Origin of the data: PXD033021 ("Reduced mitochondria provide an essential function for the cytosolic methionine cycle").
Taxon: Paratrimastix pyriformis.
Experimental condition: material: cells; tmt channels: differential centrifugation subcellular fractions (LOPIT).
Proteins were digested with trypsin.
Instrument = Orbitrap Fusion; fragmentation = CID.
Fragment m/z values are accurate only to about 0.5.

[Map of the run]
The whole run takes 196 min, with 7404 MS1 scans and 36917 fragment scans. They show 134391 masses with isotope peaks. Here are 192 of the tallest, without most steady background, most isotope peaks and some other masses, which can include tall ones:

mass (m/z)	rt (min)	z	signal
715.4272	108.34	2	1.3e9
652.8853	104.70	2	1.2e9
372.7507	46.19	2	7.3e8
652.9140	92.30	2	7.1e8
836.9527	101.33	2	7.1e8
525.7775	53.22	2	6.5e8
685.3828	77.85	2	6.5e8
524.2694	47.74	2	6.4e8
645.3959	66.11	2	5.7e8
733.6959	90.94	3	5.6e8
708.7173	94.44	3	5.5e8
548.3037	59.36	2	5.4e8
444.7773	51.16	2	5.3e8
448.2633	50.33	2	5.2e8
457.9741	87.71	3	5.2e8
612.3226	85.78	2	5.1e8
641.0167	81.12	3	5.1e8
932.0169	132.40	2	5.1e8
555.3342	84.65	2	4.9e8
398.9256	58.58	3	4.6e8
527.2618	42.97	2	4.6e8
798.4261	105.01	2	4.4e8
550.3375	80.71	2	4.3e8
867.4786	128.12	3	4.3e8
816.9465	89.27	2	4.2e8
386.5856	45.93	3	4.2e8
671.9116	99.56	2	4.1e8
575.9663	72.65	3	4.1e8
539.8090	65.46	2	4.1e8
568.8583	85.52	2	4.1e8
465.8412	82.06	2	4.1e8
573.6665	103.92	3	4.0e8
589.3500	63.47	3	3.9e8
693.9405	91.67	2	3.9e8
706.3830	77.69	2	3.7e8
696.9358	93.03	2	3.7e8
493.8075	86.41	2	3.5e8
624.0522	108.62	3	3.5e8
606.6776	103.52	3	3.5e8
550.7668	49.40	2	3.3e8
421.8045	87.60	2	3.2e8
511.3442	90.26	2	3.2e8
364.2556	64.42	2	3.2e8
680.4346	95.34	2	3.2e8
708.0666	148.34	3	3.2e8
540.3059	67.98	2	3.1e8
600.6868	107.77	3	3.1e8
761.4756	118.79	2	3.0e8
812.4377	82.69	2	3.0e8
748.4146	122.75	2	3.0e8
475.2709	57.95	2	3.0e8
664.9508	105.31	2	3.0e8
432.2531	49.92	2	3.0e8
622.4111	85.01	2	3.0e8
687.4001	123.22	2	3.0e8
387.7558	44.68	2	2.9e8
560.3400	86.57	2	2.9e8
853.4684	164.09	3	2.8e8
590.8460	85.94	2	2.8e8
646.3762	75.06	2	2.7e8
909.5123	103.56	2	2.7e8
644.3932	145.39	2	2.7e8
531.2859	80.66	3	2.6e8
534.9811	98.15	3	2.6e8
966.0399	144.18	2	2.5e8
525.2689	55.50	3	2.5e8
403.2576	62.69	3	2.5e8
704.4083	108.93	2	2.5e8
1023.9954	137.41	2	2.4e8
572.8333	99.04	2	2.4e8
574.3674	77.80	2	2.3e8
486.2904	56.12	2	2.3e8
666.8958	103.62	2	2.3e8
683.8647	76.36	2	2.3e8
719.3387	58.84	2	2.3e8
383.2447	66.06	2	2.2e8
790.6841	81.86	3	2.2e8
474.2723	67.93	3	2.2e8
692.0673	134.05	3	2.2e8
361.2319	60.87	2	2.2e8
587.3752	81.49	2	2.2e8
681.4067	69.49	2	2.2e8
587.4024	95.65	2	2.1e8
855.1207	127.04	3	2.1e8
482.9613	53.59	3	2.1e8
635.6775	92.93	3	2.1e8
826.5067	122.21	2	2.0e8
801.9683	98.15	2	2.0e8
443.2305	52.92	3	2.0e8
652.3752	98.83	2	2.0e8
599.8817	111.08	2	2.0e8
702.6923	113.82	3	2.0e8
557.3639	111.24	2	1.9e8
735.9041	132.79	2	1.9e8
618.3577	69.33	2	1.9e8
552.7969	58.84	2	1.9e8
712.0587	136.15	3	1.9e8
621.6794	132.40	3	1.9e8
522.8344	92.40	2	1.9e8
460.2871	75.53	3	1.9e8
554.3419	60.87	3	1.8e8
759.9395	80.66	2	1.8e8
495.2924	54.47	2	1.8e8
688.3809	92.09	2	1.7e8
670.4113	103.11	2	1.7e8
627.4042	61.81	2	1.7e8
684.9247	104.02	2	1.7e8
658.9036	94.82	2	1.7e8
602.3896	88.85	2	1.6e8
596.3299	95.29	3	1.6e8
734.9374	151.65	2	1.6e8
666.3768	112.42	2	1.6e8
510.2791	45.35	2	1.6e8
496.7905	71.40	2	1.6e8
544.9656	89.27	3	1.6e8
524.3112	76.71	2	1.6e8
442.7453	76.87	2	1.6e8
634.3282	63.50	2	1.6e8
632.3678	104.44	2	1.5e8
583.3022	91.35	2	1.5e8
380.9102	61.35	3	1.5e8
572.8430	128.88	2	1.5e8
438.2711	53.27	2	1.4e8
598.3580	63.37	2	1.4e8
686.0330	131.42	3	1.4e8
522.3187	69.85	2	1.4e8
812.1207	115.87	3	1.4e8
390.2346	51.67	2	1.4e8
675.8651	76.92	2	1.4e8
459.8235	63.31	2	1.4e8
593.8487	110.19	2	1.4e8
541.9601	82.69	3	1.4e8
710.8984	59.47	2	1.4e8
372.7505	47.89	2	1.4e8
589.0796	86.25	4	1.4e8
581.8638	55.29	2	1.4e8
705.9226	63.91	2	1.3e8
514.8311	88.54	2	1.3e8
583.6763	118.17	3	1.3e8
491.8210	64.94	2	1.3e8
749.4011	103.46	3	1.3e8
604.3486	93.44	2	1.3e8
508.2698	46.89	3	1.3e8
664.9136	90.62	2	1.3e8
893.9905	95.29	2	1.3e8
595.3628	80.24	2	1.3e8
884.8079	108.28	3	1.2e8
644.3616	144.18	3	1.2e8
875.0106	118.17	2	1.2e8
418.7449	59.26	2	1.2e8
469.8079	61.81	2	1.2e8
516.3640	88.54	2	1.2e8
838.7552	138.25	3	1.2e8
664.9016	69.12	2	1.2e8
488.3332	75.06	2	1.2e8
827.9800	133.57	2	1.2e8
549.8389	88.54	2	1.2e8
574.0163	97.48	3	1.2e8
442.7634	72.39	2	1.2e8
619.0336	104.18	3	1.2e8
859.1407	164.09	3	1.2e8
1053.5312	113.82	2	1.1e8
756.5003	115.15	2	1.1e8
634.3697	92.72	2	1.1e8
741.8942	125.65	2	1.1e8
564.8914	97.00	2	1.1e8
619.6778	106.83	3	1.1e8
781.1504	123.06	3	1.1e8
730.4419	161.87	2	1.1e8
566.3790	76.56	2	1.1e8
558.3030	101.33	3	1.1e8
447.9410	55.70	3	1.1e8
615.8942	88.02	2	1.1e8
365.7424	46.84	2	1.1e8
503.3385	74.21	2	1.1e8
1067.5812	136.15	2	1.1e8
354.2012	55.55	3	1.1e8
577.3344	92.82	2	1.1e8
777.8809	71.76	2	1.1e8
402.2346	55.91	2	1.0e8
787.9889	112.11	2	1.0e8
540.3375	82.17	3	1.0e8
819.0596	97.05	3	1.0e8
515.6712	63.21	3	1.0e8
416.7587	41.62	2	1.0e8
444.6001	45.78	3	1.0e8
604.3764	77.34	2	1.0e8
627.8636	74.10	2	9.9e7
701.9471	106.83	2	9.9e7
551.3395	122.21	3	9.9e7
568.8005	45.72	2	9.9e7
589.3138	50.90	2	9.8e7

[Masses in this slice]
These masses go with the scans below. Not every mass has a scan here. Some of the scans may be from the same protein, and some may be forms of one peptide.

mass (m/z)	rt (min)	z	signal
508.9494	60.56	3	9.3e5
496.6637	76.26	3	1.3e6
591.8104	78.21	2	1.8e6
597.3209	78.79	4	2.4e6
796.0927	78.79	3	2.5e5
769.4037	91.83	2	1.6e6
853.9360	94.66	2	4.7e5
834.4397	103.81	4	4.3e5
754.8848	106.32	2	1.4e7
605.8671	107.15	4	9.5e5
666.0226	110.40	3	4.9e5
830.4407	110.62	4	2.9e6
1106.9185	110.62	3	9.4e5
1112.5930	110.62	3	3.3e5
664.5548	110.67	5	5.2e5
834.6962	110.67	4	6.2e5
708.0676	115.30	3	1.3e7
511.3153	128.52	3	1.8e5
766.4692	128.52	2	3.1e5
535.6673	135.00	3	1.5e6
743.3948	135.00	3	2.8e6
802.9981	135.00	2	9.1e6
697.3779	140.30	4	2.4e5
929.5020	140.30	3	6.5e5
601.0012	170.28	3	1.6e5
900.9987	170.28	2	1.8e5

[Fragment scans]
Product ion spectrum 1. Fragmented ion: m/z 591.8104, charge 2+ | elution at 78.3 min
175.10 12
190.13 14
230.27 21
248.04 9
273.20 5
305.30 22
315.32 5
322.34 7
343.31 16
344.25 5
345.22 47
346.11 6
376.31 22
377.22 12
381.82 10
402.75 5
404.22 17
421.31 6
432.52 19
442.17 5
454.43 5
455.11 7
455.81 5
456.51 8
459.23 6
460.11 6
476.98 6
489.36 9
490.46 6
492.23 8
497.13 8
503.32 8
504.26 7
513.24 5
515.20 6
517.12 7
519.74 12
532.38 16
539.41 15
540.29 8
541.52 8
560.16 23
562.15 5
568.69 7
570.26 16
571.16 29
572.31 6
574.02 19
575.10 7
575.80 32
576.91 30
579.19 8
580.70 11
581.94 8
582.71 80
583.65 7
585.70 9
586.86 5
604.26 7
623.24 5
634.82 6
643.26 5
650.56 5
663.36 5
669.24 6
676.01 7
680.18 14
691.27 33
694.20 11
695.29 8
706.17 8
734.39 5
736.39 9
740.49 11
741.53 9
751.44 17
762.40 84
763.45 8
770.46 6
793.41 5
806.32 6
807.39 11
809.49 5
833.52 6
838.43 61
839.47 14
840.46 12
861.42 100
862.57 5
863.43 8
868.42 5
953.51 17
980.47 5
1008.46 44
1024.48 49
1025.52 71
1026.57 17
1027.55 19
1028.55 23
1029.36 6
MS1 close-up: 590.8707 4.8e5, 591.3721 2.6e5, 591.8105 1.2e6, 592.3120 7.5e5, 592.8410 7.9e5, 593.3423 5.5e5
Labelled peaks: {"175.10": "y1", "421.31": "y3", "492.23": "y4", "751.44": "y7", "376.31": "y7^2", "838.43": "y8", "345.22": "b1", "503.32": "b3", "560.16": "b4", "691.27": "b5", "762.40": "b6", "861.42": "b7", "1008.46": "b8", "980.47": "a8", "404.22": "a2 or y3-NH3", "582.71": "precursor-H2O^2", "763.45": "b6 13C", "839.47": "y8 13C", "862.57": "b7 13C"}
Rank 1: [TMT6plex]-DSAGMAVFR [near certain, 99%]

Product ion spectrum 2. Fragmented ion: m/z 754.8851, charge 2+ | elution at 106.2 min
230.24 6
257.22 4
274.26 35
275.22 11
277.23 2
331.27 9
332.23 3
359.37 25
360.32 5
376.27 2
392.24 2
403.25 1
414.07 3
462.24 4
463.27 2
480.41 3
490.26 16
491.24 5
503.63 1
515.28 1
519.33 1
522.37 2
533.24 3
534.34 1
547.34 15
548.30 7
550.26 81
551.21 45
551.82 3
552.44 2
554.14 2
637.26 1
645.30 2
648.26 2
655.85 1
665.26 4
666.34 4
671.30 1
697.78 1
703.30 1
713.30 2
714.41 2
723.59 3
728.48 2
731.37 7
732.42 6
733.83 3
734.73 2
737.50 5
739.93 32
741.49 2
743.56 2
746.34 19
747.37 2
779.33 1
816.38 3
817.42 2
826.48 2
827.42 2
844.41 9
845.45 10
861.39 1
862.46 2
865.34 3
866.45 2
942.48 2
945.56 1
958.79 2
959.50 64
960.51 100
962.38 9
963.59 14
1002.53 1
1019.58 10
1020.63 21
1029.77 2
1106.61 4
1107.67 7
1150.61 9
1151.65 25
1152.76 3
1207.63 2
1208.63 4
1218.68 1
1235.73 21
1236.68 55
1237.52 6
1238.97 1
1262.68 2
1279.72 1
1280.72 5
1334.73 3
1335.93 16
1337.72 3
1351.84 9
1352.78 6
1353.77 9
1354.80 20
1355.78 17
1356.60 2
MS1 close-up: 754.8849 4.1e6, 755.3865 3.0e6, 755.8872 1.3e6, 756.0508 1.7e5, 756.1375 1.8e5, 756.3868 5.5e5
Labelled peaks: {"274.26": "y2", "403.25": "y3", "550.26": "y4", "962.38": "y8", "1019.58": "y9", "1150.61": "y10", "359.37": "b1", "490.26": "b2", "547.34": "b3", "731.37": "b5", "844.41": "b6", "959.50": "b7", "1106.61": "b8", "1235.73": "b9", "1334.73": "b10", "257.22": "y2-NH3", "533.24": "y4-NH3", "648.26": "y5-NH3", "826.48": "b6-H2O", "331.27": "a1", "462.24": "a2", "360.32": "b1 13C", "491.24": "b2 13C", "534.34": "y4-NH3 13C", "548.30": "b3 13C"}
Rank 1: [TMT6plex]-EMGPSIDFEVR [near certain, 99%]

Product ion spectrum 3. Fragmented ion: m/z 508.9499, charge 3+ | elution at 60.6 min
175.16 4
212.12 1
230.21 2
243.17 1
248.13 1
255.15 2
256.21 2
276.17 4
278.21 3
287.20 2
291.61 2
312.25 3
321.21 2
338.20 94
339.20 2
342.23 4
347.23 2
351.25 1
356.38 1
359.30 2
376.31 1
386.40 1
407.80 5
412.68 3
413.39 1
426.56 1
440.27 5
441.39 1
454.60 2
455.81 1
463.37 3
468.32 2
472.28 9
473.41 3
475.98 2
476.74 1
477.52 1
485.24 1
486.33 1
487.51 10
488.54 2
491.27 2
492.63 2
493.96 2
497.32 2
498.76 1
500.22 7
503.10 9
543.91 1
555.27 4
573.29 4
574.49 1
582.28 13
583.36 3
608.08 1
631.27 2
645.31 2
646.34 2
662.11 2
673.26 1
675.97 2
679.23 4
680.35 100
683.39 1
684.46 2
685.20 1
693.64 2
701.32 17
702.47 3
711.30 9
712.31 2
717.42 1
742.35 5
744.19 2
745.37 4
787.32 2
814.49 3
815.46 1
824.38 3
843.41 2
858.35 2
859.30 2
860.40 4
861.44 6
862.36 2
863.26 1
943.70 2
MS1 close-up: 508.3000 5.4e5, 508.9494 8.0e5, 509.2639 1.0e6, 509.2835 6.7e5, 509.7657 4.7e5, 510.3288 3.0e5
Labelled peaks: {"175.16": "y1", "312.25": "y2", "440.27": "y3", "582.28": "y5", "711.30": "y6", "824.38": "y7", "412.68": "y7^2", "359.30": "b1", "472.28": "b2", "573.29": "b3", "701.32": "b4", "814.49": "b5", "407.80": "b5^2", "675.97": "b10^2", "555.27": "b3-H2O", "684.46": "b4-NH3", "503.10": "precursor-H2O^3", "441.39": "y3 13C", "473.41": "b2 13C", "583.36": "y5 13C", "702.47": "b4 13C", "712.31": "y6 13C", "815.46": "b5 13C"}
Rank 1: [TMT6plex]-ELTQLEAAQHR [near certain, 99%]

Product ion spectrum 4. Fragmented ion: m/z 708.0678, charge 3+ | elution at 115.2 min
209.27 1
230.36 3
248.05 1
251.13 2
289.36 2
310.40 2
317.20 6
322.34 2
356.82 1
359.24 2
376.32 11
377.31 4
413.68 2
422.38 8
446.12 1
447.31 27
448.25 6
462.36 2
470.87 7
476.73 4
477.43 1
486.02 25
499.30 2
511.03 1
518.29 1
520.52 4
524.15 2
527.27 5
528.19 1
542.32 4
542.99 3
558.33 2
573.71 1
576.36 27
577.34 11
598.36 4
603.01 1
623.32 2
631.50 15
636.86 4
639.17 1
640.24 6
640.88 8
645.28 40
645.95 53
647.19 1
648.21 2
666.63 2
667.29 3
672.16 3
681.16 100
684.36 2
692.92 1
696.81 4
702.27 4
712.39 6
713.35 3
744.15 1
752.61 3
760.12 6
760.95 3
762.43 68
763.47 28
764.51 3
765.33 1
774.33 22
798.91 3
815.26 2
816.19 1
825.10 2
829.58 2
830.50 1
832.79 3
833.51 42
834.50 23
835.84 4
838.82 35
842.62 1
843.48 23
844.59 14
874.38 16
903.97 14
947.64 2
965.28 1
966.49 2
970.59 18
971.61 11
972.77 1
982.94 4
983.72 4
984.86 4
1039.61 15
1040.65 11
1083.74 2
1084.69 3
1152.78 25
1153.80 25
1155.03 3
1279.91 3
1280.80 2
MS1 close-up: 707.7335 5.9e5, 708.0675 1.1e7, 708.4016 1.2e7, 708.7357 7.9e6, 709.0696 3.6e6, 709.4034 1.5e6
Labelled peaks: no ion series assigned
Rank 1: unassigned

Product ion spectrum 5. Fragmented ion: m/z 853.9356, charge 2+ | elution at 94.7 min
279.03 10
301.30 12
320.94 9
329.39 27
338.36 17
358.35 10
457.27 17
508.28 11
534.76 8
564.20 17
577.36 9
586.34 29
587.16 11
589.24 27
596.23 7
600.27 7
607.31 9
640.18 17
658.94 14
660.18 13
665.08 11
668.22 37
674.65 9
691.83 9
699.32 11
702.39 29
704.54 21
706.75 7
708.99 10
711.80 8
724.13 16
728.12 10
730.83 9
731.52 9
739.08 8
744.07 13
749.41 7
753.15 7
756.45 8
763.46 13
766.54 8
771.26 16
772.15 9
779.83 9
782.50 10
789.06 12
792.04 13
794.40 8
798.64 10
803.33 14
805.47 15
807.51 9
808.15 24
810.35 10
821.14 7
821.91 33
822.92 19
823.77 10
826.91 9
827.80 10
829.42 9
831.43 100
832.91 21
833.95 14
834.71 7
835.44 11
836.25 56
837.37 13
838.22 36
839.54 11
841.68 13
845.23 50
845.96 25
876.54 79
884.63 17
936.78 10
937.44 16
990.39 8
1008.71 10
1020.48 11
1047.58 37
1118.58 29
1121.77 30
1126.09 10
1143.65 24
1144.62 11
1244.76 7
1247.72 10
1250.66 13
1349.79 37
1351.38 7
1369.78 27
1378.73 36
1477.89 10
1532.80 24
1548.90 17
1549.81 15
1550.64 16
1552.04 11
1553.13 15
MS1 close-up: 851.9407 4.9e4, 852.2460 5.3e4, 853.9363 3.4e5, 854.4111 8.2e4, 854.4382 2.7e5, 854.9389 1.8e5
Labelled peaks: {"338.36": "y2", "564.20": "y4", "876.54": "y7", "1118.58": "y9", "1247.72": "y10", "1378.73": "y11", "329.39": "b1", "589.24": "b3", "702.39": "b4", "831.43": "b5", "1143.65": "b8", "1369.78": "b10", "1532.80": "b11", "301.30": "a1", "845.23": "precursor-H2O^2", "1144.62": "b8 13C"}
Rank 1: [TMT6plex]-VMELEPTNPEYR [very likely, 95%]

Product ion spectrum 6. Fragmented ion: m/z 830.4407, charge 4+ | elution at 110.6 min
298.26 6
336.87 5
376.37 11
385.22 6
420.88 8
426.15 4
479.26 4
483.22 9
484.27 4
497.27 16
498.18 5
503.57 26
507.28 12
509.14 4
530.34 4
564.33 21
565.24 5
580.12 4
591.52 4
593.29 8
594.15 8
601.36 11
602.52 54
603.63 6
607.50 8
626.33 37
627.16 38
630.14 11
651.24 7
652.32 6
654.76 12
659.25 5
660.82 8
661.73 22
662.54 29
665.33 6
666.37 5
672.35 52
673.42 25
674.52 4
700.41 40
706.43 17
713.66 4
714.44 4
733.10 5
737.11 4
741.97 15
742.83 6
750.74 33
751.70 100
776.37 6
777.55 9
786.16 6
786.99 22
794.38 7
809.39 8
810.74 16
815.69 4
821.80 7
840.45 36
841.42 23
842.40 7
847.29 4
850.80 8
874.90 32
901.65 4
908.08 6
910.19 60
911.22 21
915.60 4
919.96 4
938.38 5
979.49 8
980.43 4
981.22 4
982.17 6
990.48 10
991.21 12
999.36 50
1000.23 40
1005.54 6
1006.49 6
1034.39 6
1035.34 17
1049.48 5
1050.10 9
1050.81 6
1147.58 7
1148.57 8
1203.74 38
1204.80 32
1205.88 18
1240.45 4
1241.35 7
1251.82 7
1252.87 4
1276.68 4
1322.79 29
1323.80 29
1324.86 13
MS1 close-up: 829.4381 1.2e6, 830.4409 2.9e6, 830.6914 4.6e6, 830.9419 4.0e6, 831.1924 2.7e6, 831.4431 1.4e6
Labelled peaks: {"376.37": "y1", "507.28": "y2", "564.33": "y3", "665.33": "y4", "809.39": "y6", "1005.54": "y8", "503.57": "y8^2", "1203.74": "y10", "602.52": "y10^2", "999.36": "y19^2", "530.34": "b4", "601.36": "b5", "672.35": "b6", "840.45": "b8", "626.33": "b12^2", "1322.79": "b13", "810.74": "b16^2", "874.90": "b18^2", "910.19": "b19^2", "990.48": "y19-NH3^2 or y19-H2O^2", "565.24": "y3 13C", "673.42": "b6 13C", "841.42": "b8 13C", "1204.80": "y10 13C"}
Rank 1: [TMT6plex]-ATGAAAPAPDQAAPAEGAAPSIPTPVGSTGMK[TMT6plex] [near certain, 99%]

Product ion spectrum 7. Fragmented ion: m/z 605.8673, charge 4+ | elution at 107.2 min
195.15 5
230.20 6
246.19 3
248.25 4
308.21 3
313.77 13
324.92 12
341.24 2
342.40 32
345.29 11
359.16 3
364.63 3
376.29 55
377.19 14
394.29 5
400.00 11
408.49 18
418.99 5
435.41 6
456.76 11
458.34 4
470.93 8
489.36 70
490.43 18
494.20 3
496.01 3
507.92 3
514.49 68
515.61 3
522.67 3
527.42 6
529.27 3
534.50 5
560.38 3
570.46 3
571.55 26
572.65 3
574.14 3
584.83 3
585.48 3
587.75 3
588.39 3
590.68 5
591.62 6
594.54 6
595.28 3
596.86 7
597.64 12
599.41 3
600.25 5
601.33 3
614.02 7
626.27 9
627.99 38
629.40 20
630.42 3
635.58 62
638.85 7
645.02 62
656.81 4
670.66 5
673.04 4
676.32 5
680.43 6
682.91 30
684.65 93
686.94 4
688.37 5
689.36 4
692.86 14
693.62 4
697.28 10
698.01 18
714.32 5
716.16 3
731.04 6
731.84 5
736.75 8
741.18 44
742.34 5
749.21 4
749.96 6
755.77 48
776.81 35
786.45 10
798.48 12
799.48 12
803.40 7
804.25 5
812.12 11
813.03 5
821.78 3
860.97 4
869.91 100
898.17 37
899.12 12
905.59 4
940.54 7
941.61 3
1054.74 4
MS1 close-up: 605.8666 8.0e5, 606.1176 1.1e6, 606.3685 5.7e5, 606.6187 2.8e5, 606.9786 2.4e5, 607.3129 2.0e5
Labelled peaks: {"376.29": "y1", "489.36": "y2", "626.27": "y3", "313.77": "y3^2", "342.40": "y4^2", "798.48": "y5", "400.00": "y5^2", "940.54": "y7", "470.93": "y7^2", "697.28": "y11^2", "692.86": "y15^3", "345.29": "b1", "458.34": "b2", "408.49": "b3^2", "456.76": "b4^2", "514.49": "b5^2", "571.55": "b6^2", "627.99": "b7^2", "684.65": "b8^2", "741.18": "b9^2", "776.81": "b10^2", "812.12": "b11^2", "869.91": "b12^2", "898.17": "b13^2", "645.02": "b14^3", "377.19": "y1 13C", "490.43": "y2 13C", "941.61": "y7 13C"}
Rank 1: [TMT6plex]-DLK[TMT6plex]PDNLLIAADGHLK[TMT6plex] [near certain, 99%]

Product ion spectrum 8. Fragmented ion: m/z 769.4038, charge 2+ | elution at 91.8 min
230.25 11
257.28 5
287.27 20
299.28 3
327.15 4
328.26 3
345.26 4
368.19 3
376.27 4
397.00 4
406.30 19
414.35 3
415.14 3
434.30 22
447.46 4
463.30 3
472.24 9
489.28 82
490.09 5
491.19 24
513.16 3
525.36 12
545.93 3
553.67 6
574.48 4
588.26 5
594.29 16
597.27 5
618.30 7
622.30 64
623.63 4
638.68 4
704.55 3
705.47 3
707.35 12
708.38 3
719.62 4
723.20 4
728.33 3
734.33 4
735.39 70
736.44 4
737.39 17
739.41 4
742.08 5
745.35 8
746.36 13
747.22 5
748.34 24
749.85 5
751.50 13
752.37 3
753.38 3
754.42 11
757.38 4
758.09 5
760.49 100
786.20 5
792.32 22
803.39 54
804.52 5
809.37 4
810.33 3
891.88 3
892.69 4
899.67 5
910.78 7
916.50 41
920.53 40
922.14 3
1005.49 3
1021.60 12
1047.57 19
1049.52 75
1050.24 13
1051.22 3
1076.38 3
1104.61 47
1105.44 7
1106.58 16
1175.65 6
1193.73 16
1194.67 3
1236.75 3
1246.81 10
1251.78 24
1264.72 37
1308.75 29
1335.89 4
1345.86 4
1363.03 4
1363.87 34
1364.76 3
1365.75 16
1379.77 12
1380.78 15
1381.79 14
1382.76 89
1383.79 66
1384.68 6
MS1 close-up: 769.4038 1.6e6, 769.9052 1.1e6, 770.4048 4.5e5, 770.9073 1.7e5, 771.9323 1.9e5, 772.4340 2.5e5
Labelled peaks: {"345.26": "y3", "489.28": "y5", "618.30": "y6", "746.36": "y7", "803.39": "y8", "916.50": "y9", "1047.57": "y10", "1104.61": "y11", "1251.78": "y12", "287.27": "b1", "434.30": "b2", "491.19": "b3", "622.30": "b4", "735.39": "b5", "792.32": "b6", "920.53": "b7", "1049.52": "b8", "1106.58": "b9", "1193.73": "b10", "1264.72": "b11", "1363.87": "b12", "257.28": "y2-NH3", "327.15": "y3-H2O", "414.35": "y4-H2O", "472.24": "y5-NH3", "728.33": "y7-H2O", "1175.65": "b10-H2O", "406.30": "a2", "463.30": "a3", "594.29": "a4", "707.35": "a5", "1021.60": "a8", "760.49": "precursor-H2O^2", "490.09": "y5 13C", "736.44": "b5 13C", "747.22": "y7 13C", "804.52": "y8 13C", "1105.44": "y11 13C", "1194.67": "b10 13C", "1364.76": "b12 13C"}
Rank 1: [TMT6plex]-GFGMLGQEGSAVR [near certain, 99%]

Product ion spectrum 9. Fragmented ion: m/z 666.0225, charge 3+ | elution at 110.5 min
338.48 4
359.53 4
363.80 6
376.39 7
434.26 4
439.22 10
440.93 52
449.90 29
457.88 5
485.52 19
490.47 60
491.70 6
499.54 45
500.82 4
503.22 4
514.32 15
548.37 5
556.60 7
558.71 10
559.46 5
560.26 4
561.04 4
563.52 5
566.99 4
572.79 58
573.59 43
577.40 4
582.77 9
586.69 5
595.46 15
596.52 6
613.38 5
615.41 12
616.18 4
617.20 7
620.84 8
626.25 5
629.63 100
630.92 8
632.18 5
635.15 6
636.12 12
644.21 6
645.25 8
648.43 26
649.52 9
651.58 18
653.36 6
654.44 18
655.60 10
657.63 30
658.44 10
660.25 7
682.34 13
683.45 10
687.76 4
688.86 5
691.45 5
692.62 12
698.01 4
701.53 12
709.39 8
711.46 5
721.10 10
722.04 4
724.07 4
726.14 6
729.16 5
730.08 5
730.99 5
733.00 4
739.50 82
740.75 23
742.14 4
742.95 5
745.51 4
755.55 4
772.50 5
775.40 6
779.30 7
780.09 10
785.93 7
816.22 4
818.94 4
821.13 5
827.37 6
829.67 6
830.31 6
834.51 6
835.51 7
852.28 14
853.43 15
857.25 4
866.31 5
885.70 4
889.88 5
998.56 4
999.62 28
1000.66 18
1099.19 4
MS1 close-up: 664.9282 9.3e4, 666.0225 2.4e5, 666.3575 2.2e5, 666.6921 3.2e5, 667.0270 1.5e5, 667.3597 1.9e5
Labelled peaks: {"439.22": "y3", "595.46": "y5", "682.34": "y6", "739.50": "y7", "999.62": "y9", "636.12": "y12^2", "514.32": "b2", "449.90": "b6^2", "499.54": "b7^2", "572.79": "b8^2", "629.63": "b9^2", "701.53": "b11^2", "692.62": "b11-H2O^2", "721.10": "b12-H2O^2", "596.52": "y5 13C", "1000.66": "y9 13C"}
Rank 1: [TMT6plex]-FHPDATVFLGSGVTYR [near certain, 99%]

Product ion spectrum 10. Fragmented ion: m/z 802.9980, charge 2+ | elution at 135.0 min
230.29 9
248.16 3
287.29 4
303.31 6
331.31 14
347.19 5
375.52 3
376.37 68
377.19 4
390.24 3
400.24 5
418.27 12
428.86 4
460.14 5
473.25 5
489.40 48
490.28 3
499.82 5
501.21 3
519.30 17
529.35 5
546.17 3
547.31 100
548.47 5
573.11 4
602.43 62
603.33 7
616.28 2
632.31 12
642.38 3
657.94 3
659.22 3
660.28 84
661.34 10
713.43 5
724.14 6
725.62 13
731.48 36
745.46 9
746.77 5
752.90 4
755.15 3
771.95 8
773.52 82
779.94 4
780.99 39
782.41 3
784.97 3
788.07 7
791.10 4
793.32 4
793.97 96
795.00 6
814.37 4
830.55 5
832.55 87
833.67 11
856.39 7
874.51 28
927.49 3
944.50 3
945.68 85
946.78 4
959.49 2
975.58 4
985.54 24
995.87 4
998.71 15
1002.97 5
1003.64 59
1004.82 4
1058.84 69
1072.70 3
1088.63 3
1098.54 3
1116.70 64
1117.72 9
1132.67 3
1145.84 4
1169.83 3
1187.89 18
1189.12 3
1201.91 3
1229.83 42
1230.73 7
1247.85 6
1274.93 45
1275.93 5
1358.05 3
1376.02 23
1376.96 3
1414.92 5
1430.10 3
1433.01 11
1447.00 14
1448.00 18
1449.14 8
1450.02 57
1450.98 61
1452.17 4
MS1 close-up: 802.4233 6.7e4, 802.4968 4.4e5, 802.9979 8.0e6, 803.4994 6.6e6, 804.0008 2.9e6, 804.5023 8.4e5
Labelled peaks: {"376.37": "y1", "489.40": "y2", "602.43": "y3", "731.48": "y4", "832.55": "y5", "945.68": "y6", "1058.84": "y7", "1187.89": "y8", "1274.93": "y9", "331.31": "b1", "418.27": "b2", "547.31": "b3", "660.28": "b4", "773.52": "b5", "874.51": "b6", "1003.64": "b7", "1116.70": "b8", "1229.83": "b9", "1169.83": "y8-H2O", "400.24": "b2-H2O", "529.35": "b3-H2O", "642.38": "b4-H2O", "985.54": "b7-H2O", "1098.54": "b8-H2O", "303.31": "a1", "390.24": "a2", "519.30": "a3", "632.31": "a4", "745.46": "a5", "793.97": "precursor-H2O^2", "377.19": "y1 13C", "490.28": "y2 13C", "548.47": "b3 13C", "603.33": "y3 13C", "661.34": "b4 13C", "833.67": "y5 13C", "946.78": "y6 13C", "1004.82": "b7 13C", "1117.72": "b8 13C", "1230.73": "b9 13C", "1275.93": "y9 13C"}
Rank 1: [TMT6plex]-TSEIITELLK[TMT6plex] [near certain, 99%]

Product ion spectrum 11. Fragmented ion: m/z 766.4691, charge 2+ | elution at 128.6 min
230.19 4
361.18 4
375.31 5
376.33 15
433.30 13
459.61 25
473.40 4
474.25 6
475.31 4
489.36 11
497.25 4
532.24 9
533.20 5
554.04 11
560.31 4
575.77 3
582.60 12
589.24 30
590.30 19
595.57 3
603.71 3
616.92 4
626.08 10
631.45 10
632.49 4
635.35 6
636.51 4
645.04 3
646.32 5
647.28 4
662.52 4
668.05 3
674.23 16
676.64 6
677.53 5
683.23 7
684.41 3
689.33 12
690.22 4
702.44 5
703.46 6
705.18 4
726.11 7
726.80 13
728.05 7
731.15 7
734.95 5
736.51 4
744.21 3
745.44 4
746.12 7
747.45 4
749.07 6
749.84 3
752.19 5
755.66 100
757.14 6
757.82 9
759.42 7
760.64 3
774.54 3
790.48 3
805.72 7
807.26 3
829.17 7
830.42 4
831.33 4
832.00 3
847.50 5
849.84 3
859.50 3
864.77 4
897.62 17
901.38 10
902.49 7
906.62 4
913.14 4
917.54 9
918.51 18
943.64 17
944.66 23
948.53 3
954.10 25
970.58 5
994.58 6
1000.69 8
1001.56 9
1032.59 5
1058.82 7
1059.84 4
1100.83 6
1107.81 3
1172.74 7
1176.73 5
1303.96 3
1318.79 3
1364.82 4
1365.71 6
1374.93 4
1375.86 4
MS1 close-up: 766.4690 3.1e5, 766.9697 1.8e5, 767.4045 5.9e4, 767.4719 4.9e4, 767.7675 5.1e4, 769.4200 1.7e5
Labelled peaks: {"376.33": "y1", "433.30": "y2", "532.24": "y3", "631.45": "y4", "702.44": "y5", "943.64": "y8", "361.18": "b1", "474.25": "b2", "589.24": "b3", "646.32": "b4", "759.42": "b5", "830.42": "b6", "901.38": "b7", "1000.69": "b8", "757.82": "precursor-H2O^2", "632.49": "y4 13C", "902.49": "b7 13C"}
Rank 1: [TMT6plex]-MIDGIAAVVGK[TMT6plex] [near certain, 99%]

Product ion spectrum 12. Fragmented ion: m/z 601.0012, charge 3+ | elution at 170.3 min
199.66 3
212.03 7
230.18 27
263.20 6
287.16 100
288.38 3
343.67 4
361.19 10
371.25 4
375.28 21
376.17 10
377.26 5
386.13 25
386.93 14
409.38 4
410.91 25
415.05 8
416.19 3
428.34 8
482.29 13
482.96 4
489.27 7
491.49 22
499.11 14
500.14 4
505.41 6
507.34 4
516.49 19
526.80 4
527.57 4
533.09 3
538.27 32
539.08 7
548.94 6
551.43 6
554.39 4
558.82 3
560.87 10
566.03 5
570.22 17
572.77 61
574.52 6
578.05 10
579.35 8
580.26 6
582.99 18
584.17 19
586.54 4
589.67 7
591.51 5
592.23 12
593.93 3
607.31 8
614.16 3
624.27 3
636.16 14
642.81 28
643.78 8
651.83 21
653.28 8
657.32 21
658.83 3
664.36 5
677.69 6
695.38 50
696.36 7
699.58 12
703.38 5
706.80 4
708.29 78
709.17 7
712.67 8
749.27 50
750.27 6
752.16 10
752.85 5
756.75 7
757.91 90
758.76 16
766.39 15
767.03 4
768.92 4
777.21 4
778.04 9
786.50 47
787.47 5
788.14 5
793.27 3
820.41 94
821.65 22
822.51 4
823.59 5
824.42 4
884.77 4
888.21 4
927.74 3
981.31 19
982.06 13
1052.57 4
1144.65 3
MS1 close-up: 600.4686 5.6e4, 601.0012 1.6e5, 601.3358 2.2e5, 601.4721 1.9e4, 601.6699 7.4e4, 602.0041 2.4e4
Labelled peaks: {"230.18": "y2", "287.16": "y3", "386.13": "y4", "499.11": "y5", "570.22": "y6", "657.32": "y7", "981.31": "y10", "1052.57": "y11", "361.19": "b1", "489.27": "b2", "636.16": "b3", "749.27": "b4", "375.28": "b4^2", "820.41": "b5", "410.91": "b5^2", "516.49": "b7^2", "1144.65": "b8", "572.77": "b8^2", "651.83": "b10^2", "708.29": "b11^2", "757.91": "b12^2", "786.50": "b13^2", "642.81": "b10-H2O^2", "699.58": "b11-H2O^2", "482.29": "y5-NH3 or y10-H2O^2", "500.14": "y5 13C", "750.27": "b4 13C"}
Rank 1: [TMT6plex]-MQFIAPNLSALVGPN [near certain, 99%]

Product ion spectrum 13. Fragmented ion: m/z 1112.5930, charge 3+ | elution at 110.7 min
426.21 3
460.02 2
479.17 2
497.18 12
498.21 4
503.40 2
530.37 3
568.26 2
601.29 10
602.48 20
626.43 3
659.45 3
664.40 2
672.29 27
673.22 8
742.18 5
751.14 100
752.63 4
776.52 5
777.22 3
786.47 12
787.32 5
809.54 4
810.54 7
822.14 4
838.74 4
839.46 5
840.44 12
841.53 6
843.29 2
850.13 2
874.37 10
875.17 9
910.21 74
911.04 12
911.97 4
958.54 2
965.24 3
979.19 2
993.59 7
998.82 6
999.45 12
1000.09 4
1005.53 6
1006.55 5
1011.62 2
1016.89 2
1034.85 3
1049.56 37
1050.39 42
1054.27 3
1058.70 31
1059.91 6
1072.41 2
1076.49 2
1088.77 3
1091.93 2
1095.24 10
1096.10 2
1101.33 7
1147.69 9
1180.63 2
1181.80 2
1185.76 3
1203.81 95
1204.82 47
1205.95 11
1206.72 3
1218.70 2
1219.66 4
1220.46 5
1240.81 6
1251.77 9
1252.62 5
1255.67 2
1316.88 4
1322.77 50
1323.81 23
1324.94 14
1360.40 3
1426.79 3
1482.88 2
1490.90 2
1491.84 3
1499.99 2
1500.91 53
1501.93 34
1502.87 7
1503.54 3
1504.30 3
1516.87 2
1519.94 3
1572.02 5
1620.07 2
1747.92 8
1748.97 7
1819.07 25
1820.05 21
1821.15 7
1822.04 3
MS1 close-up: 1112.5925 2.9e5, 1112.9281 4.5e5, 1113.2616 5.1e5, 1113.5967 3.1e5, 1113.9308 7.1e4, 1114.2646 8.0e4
Labelled peaks: {"809.54": "y6", "1005.53": "y8", "503.40": "y8^2", "1203.81": "y10", "602.48": "y10^2", "1316.88": "y11", "1516.87": "y13", "530.37": "b4", "601.29": "b5", "672.29": "b6", "840.44": "b8", "1180.63": "b11", "1251.77": "b12", "1322.77": "b13", "810.54": "b16^2", "1747.92": "b18", "874.37": "b18^2", "1819.07": "b19", "910.21": "b19^2", "1185.76": "y10-H2O", "673.22": "b6 13C", "841.53": "b8 13C", "1006.55": "y8 13C", "1204.82": "y10 13C", "1252.62": "b12 13C", "1323.81": "b13 13C", "1748.97": "b18 13C", "1820.05": "b19 13C"}
Rank 1: [TMT6plex]-ATGAAAPAPDQAAPAEGAAP[Oxidation]SIPTPVGSTGMK[TMT6plex] at M+1 [very likely, 85%] or none of these [long shot, 15%]

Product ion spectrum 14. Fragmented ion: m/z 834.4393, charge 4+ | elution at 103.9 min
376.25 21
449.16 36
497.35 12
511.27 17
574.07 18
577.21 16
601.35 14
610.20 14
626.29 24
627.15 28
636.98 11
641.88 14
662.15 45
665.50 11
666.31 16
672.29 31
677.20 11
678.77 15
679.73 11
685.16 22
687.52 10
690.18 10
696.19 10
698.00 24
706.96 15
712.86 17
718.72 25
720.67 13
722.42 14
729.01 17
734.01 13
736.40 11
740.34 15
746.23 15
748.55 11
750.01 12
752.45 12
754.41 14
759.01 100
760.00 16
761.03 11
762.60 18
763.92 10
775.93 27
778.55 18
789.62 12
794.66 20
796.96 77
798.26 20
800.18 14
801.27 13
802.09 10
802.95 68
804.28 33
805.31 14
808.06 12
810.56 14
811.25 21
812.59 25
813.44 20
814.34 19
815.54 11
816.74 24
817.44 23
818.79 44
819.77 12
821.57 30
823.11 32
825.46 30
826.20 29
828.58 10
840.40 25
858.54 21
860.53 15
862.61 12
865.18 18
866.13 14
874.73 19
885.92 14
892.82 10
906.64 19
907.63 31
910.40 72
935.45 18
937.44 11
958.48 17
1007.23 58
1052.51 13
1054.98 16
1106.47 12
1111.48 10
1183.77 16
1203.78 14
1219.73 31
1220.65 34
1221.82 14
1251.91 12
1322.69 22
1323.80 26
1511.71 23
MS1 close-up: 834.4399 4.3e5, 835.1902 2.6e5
Compared with scan 6, this peptide measures about 15.99 Da heavier. Shared peaks include scan 6's b5, b6, b8, b13, b16^2, b18^2, b19^2 and y1. Shifted by that mass, divided by the ion's charge: scan 6's y6 to 825.46, y10 to 1219.73, y19^2 to 1007.23.
Labelled peaks: {"376.25": "y1", "825.46": "y6", "1219.73": "y10", "759.01": "y13^2", "858.54": "y16^2", "1007.23": "y19^2", "601.35": "b5", "672.29": "b6", "840.40": "b8", "937.44": "b9", "1052.51": "b10", "1322.69": "b13", "810.56": "b16^2", "874.73": "b18^2", "910.40": "b19^2", "958.48": "y18^2 or b20^2"}
Rank 1: [TMT6plex]-ATGAAAPAPDQAAPAEGAAPSIPTPVGSTGM[Oxidation]K[TMT6plex] [very likely, 90%]

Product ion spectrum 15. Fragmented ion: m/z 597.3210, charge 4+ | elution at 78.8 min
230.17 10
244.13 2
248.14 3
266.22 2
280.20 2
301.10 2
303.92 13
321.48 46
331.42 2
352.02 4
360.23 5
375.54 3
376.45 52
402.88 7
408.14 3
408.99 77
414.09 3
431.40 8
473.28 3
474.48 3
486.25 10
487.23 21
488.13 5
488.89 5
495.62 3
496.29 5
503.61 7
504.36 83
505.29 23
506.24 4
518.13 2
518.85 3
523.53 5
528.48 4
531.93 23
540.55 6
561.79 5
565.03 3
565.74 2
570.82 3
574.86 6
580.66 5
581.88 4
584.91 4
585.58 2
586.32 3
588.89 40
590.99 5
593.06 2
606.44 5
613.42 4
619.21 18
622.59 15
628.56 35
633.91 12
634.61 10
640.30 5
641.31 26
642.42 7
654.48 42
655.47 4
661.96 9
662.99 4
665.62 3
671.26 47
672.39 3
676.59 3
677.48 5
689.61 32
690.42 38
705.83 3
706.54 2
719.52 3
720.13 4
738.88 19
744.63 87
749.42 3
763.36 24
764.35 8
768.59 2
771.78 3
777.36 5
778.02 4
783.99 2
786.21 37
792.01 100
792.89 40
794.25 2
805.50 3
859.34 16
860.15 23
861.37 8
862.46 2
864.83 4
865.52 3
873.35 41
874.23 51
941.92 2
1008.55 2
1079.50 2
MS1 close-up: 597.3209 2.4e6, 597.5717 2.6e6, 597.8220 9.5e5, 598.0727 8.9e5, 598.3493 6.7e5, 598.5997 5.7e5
Labelled peaks: {"376.45": "y1", "504.36": "y2", "641.31": "y3", "321.48": "y3^2", "431.40": "y5^2", "1008.55": "y6", "1079.50": "y7", "786.21": "y11^2", "408.99": "b3^2", "588.89": "b6^2", "654.48": "b7^2", "763.36": "b9^2", "792.01": "b10^2", "873.35": "b11^2", "628.56": "b12^3", "671.26": "b13^3", "486.25": "y2-H2O", "487.23": "y2-NH3", "488.13": "y2-NH3 13C", "505.29": "y2 13C", "642.42": "y3 13C"}
Rank 1: [TMT6plex]-K[TMT6plex]NDC[Carbamidomethyl]SLMAFGYHQK[TMT6plex] [near certain, 99%]

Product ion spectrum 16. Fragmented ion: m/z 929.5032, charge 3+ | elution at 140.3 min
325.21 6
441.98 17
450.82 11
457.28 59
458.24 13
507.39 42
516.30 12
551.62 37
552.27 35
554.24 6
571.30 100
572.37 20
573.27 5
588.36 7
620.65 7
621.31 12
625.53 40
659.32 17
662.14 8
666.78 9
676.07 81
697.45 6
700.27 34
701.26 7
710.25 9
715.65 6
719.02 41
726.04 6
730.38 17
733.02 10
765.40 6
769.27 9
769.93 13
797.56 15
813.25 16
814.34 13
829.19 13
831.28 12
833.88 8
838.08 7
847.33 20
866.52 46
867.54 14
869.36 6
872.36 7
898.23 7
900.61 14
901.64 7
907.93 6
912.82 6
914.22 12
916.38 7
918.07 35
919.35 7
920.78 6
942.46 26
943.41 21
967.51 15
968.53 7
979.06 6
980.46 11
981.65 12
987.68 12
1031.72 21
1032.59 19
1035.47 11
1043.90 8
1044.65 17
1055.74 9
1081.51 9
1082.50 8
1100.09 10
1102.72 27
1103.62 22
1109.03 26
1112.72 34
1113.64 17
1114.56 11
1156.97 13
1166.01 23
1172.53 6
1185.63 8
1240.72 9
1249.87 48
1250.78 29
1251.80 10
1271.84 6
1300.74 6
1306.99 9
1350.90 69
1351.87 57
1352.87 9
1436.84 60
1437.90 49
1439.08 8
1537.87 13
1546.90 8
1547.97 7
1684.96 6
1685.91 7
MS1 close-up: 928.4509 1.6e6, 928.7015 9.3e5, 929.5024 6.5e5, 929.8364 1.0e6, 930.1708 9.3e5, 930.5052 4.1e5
Labelled peaks: {"457.28": "y4", "571.30": "y5", "700.27": "y6", "942.46": "y8", "1055.74": "y9", "1112.72": "y10", "1240.72": "y11", "1436.84": "y13", "719.02": "y13^2", "1537.87": "y14", "1684.96": "y15", "659.32": "b5", "730.38": "b6", "1031.72": "b9", "1102.72": "b10", "1249.87": "b11", "625.53": "b11^2", "1350.90": "b12", "676.07": "b12^2", "1546.90": "b14", "838.08": "b15^2", "866.52": "b16^2", "987.68": "b18^2", "1109.03": "b20^2", "1166.01": "b21^2", "1306.99": "b24^2", "900.61": "b8-H2O", "715.65": "b13-H2O^2", "829.19": "b15-H2O^2", "914.22": "b17-H2O^2", "1156.97": "b21-H2O^2", "458.24": "y4 13C", "572.37": "y5 13C", "701.26": "y6 13C", "901.64": "b8-H2O 13C", "1103.62": "b10 13C", "1113.64": "y10 13C", "1250.78": "b11 13C", "1351.87": "b12 13C", "1437.90": "y13 13C", "1547.97": "b14 13C", "1685.91": "y15 13C"}
Rank 1: [TMT6plex]-ATSGLATSLAFTPVQGIELENPNAR [near certain, 99%]

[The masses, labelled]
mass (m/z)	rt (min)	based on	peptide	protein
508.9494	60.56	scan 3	[TMT6plex]-ELTQLEAAQHR	non-specific serine/threonine protein kinase (A0ABQ8UL25)
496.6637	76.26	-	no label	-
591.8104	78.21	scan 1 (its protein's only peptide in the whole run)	[TMT6plex]-DSAGMAVFR	MmpL efflux pump (A0ABQ8U8Y6) (rests on one peptide)
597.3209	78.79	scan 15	[TMT6plex]-K[TMT6plex]NDC[Carbamidomethyl]SLMAFGYHQK[TMT6plex]	Ribosome production factor 2 homolog (A0ABQ8UQP0)
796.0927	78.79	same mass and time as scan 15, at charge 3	[TMT6plex]-K[TMT6plex]NDC[Carbamidomethyl]SLMAFGYHQK[TMT6plex]	Ribosome production factor 2 homolog (A0ABQ8UQP0)
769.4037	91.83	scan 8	[TMT6plex]-GFGMLGQEGSAVR	U4/U6 small nuclear ribonucleoprotein Prp31 (A0ABQ8U6K0)
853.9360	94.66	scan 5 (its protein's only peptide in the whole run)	[TMT6plex]-VMELEPTNPEYR	Uncharacterized protein (A0ABQ8U1R5) (rests on one peptide)
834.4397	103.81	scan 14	[TMT6plex]-ATGAAAPAPDQAAPAEGAAPSIPTPVGSTGM[Oxidation]K[TMT6plex]	Ribosome production factor 2 homolog (A0ABQ8UQP0)
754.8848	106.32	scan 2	[TMT6plex]-EMGPSIDFEVR	Ribosome production factor 2 homolog (A0ABQ8UQP0)
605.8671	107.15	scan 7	[TMT6plex]-DLK[TMT6plex]PDNLLIAADGHLK[TMT6plex]	non-specific serine/threonine protein kinase (A0ABQ8UL25)
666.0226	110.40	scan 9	[TMT6plex]-FHPDATVFLGSGVTYR	Esterase (A0ABQ8UEH1)
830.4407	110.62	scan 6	[TMT6plex]-ATGAAAPAPDQAAPAEGAAPSIPTPVGSTGMK[TMT6plex]	Ribosome production factor 2 homolog (A0ABQ8UQP0)
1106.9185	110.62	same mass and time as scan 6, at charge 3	[TMT6plex]-ATGAAAPAPDQAAPAEGAAPSIPTPVGSTGMK[TMT6plex]	Ribosome production factor 2 homolog (A0ABQ8UQP0)
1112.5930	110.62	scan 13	[TMT6plex]-ATGAAAPAPDQAAPAEGAAP[Oxidation]SIPTPVGSTGMK[TMT6plex] at M+1	Ribosome production factor 2 homolog (A0ABQ8UQP0)
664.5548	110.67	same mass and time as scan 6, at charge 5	[TMT6plex]-ATGAAAPAPDQAAPAEGAAPSIPTPVGSTGMK[TMT6plex]	Ribosome production factor 2 homolog (A0ABQ8UQP0)
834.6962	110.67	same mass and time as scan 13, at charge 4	[TMT6plex]-ATGAAAPAPDQAAPAEGAAP[Oxidation]SIPTPVGSTGMK[TMT6plex] at M+1	Ribosome production factor 2 homolog (A0ABQ8UQP0)
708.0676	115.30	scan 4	no label	-
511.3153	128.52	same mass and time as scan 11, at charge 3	[TMT6plex]-MIDGIAAVVGK[TMT6plex]	Esterase (A0ABQ8UEH1)
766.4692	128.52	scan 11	[TMT6plex]-MIDGIAAVVGK[TMT6plex]	Esterase (A0ABQ8UEH1)
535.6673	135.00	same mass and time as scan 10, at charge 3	[TMT6plex]-TSEIITELLK[TMT6plex]	Ribosome production factor 2 homolog (A0ABQ8UQP0)
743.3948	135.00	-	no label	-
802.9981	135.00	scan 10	[TMT6plex]-TSEIITELLK[TMT6plex]	Ribosome production factor 2 homolog (A0ABQ8UQP0)
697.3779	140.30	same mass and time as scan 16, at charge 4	[TMT6plex]-ATSGLATSLAFTPVQGIELENPNAR	U4/U6 small nuclear ribonucleoprotein Prp31 (A0ABQ8U6K0)
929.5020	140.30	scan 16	[TMT6plex]-ATSGLATSLAFTPVQGIELENPNAR	U4/U6 small nuclear ribonucleoprotein Prp31 (A0ABQ8U6K0)
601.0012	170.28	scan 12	[TMT6plex]-MQFIAPNLSALVGPN	U4/U6 small nuclear ribonucleoprotein Prp31 (A0ABQ8U6K0)
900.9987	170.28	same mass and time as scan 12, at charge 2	[TMT6plex]-MQFIAPNLSALVGPN	U4/U6 small nuclear ribonucleoprotein Prp31 (A0ABQ8U6K0)

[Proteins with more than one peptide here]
- Scans 2, 6, 10, 13, 14 and 15: 4 peptides of Ribosome production factor 2 homolog (PAPYR_3251, A0ABQ8UQP0). These scans cover residues 50-59, 95-108, 217-248 and 253-263 of its 431 residues.
- Scans 3 and 7: 2 peptides of non-specific serine/threonine protein kinase (PAPYR_3971, A0ABQ8UL25). These scans cover residues 81-91 and 225-240 of its 611 residues.
- Scans 8, 12 and 16: 3 peptides of U4/U6 small nuclear ribonucleoprotein Prp31 (PAPYR_12035, A0ABQ8U6K0). These scans cover residues 1-15, 226-238 and 266-290 of its 334 residues.
- Scans 9 and 11: 2 peptides of Esterase (PAPYR_9191, A0ABQ8UEH1). These scans cover residues 244-259 and 305-315 of its 315 residues.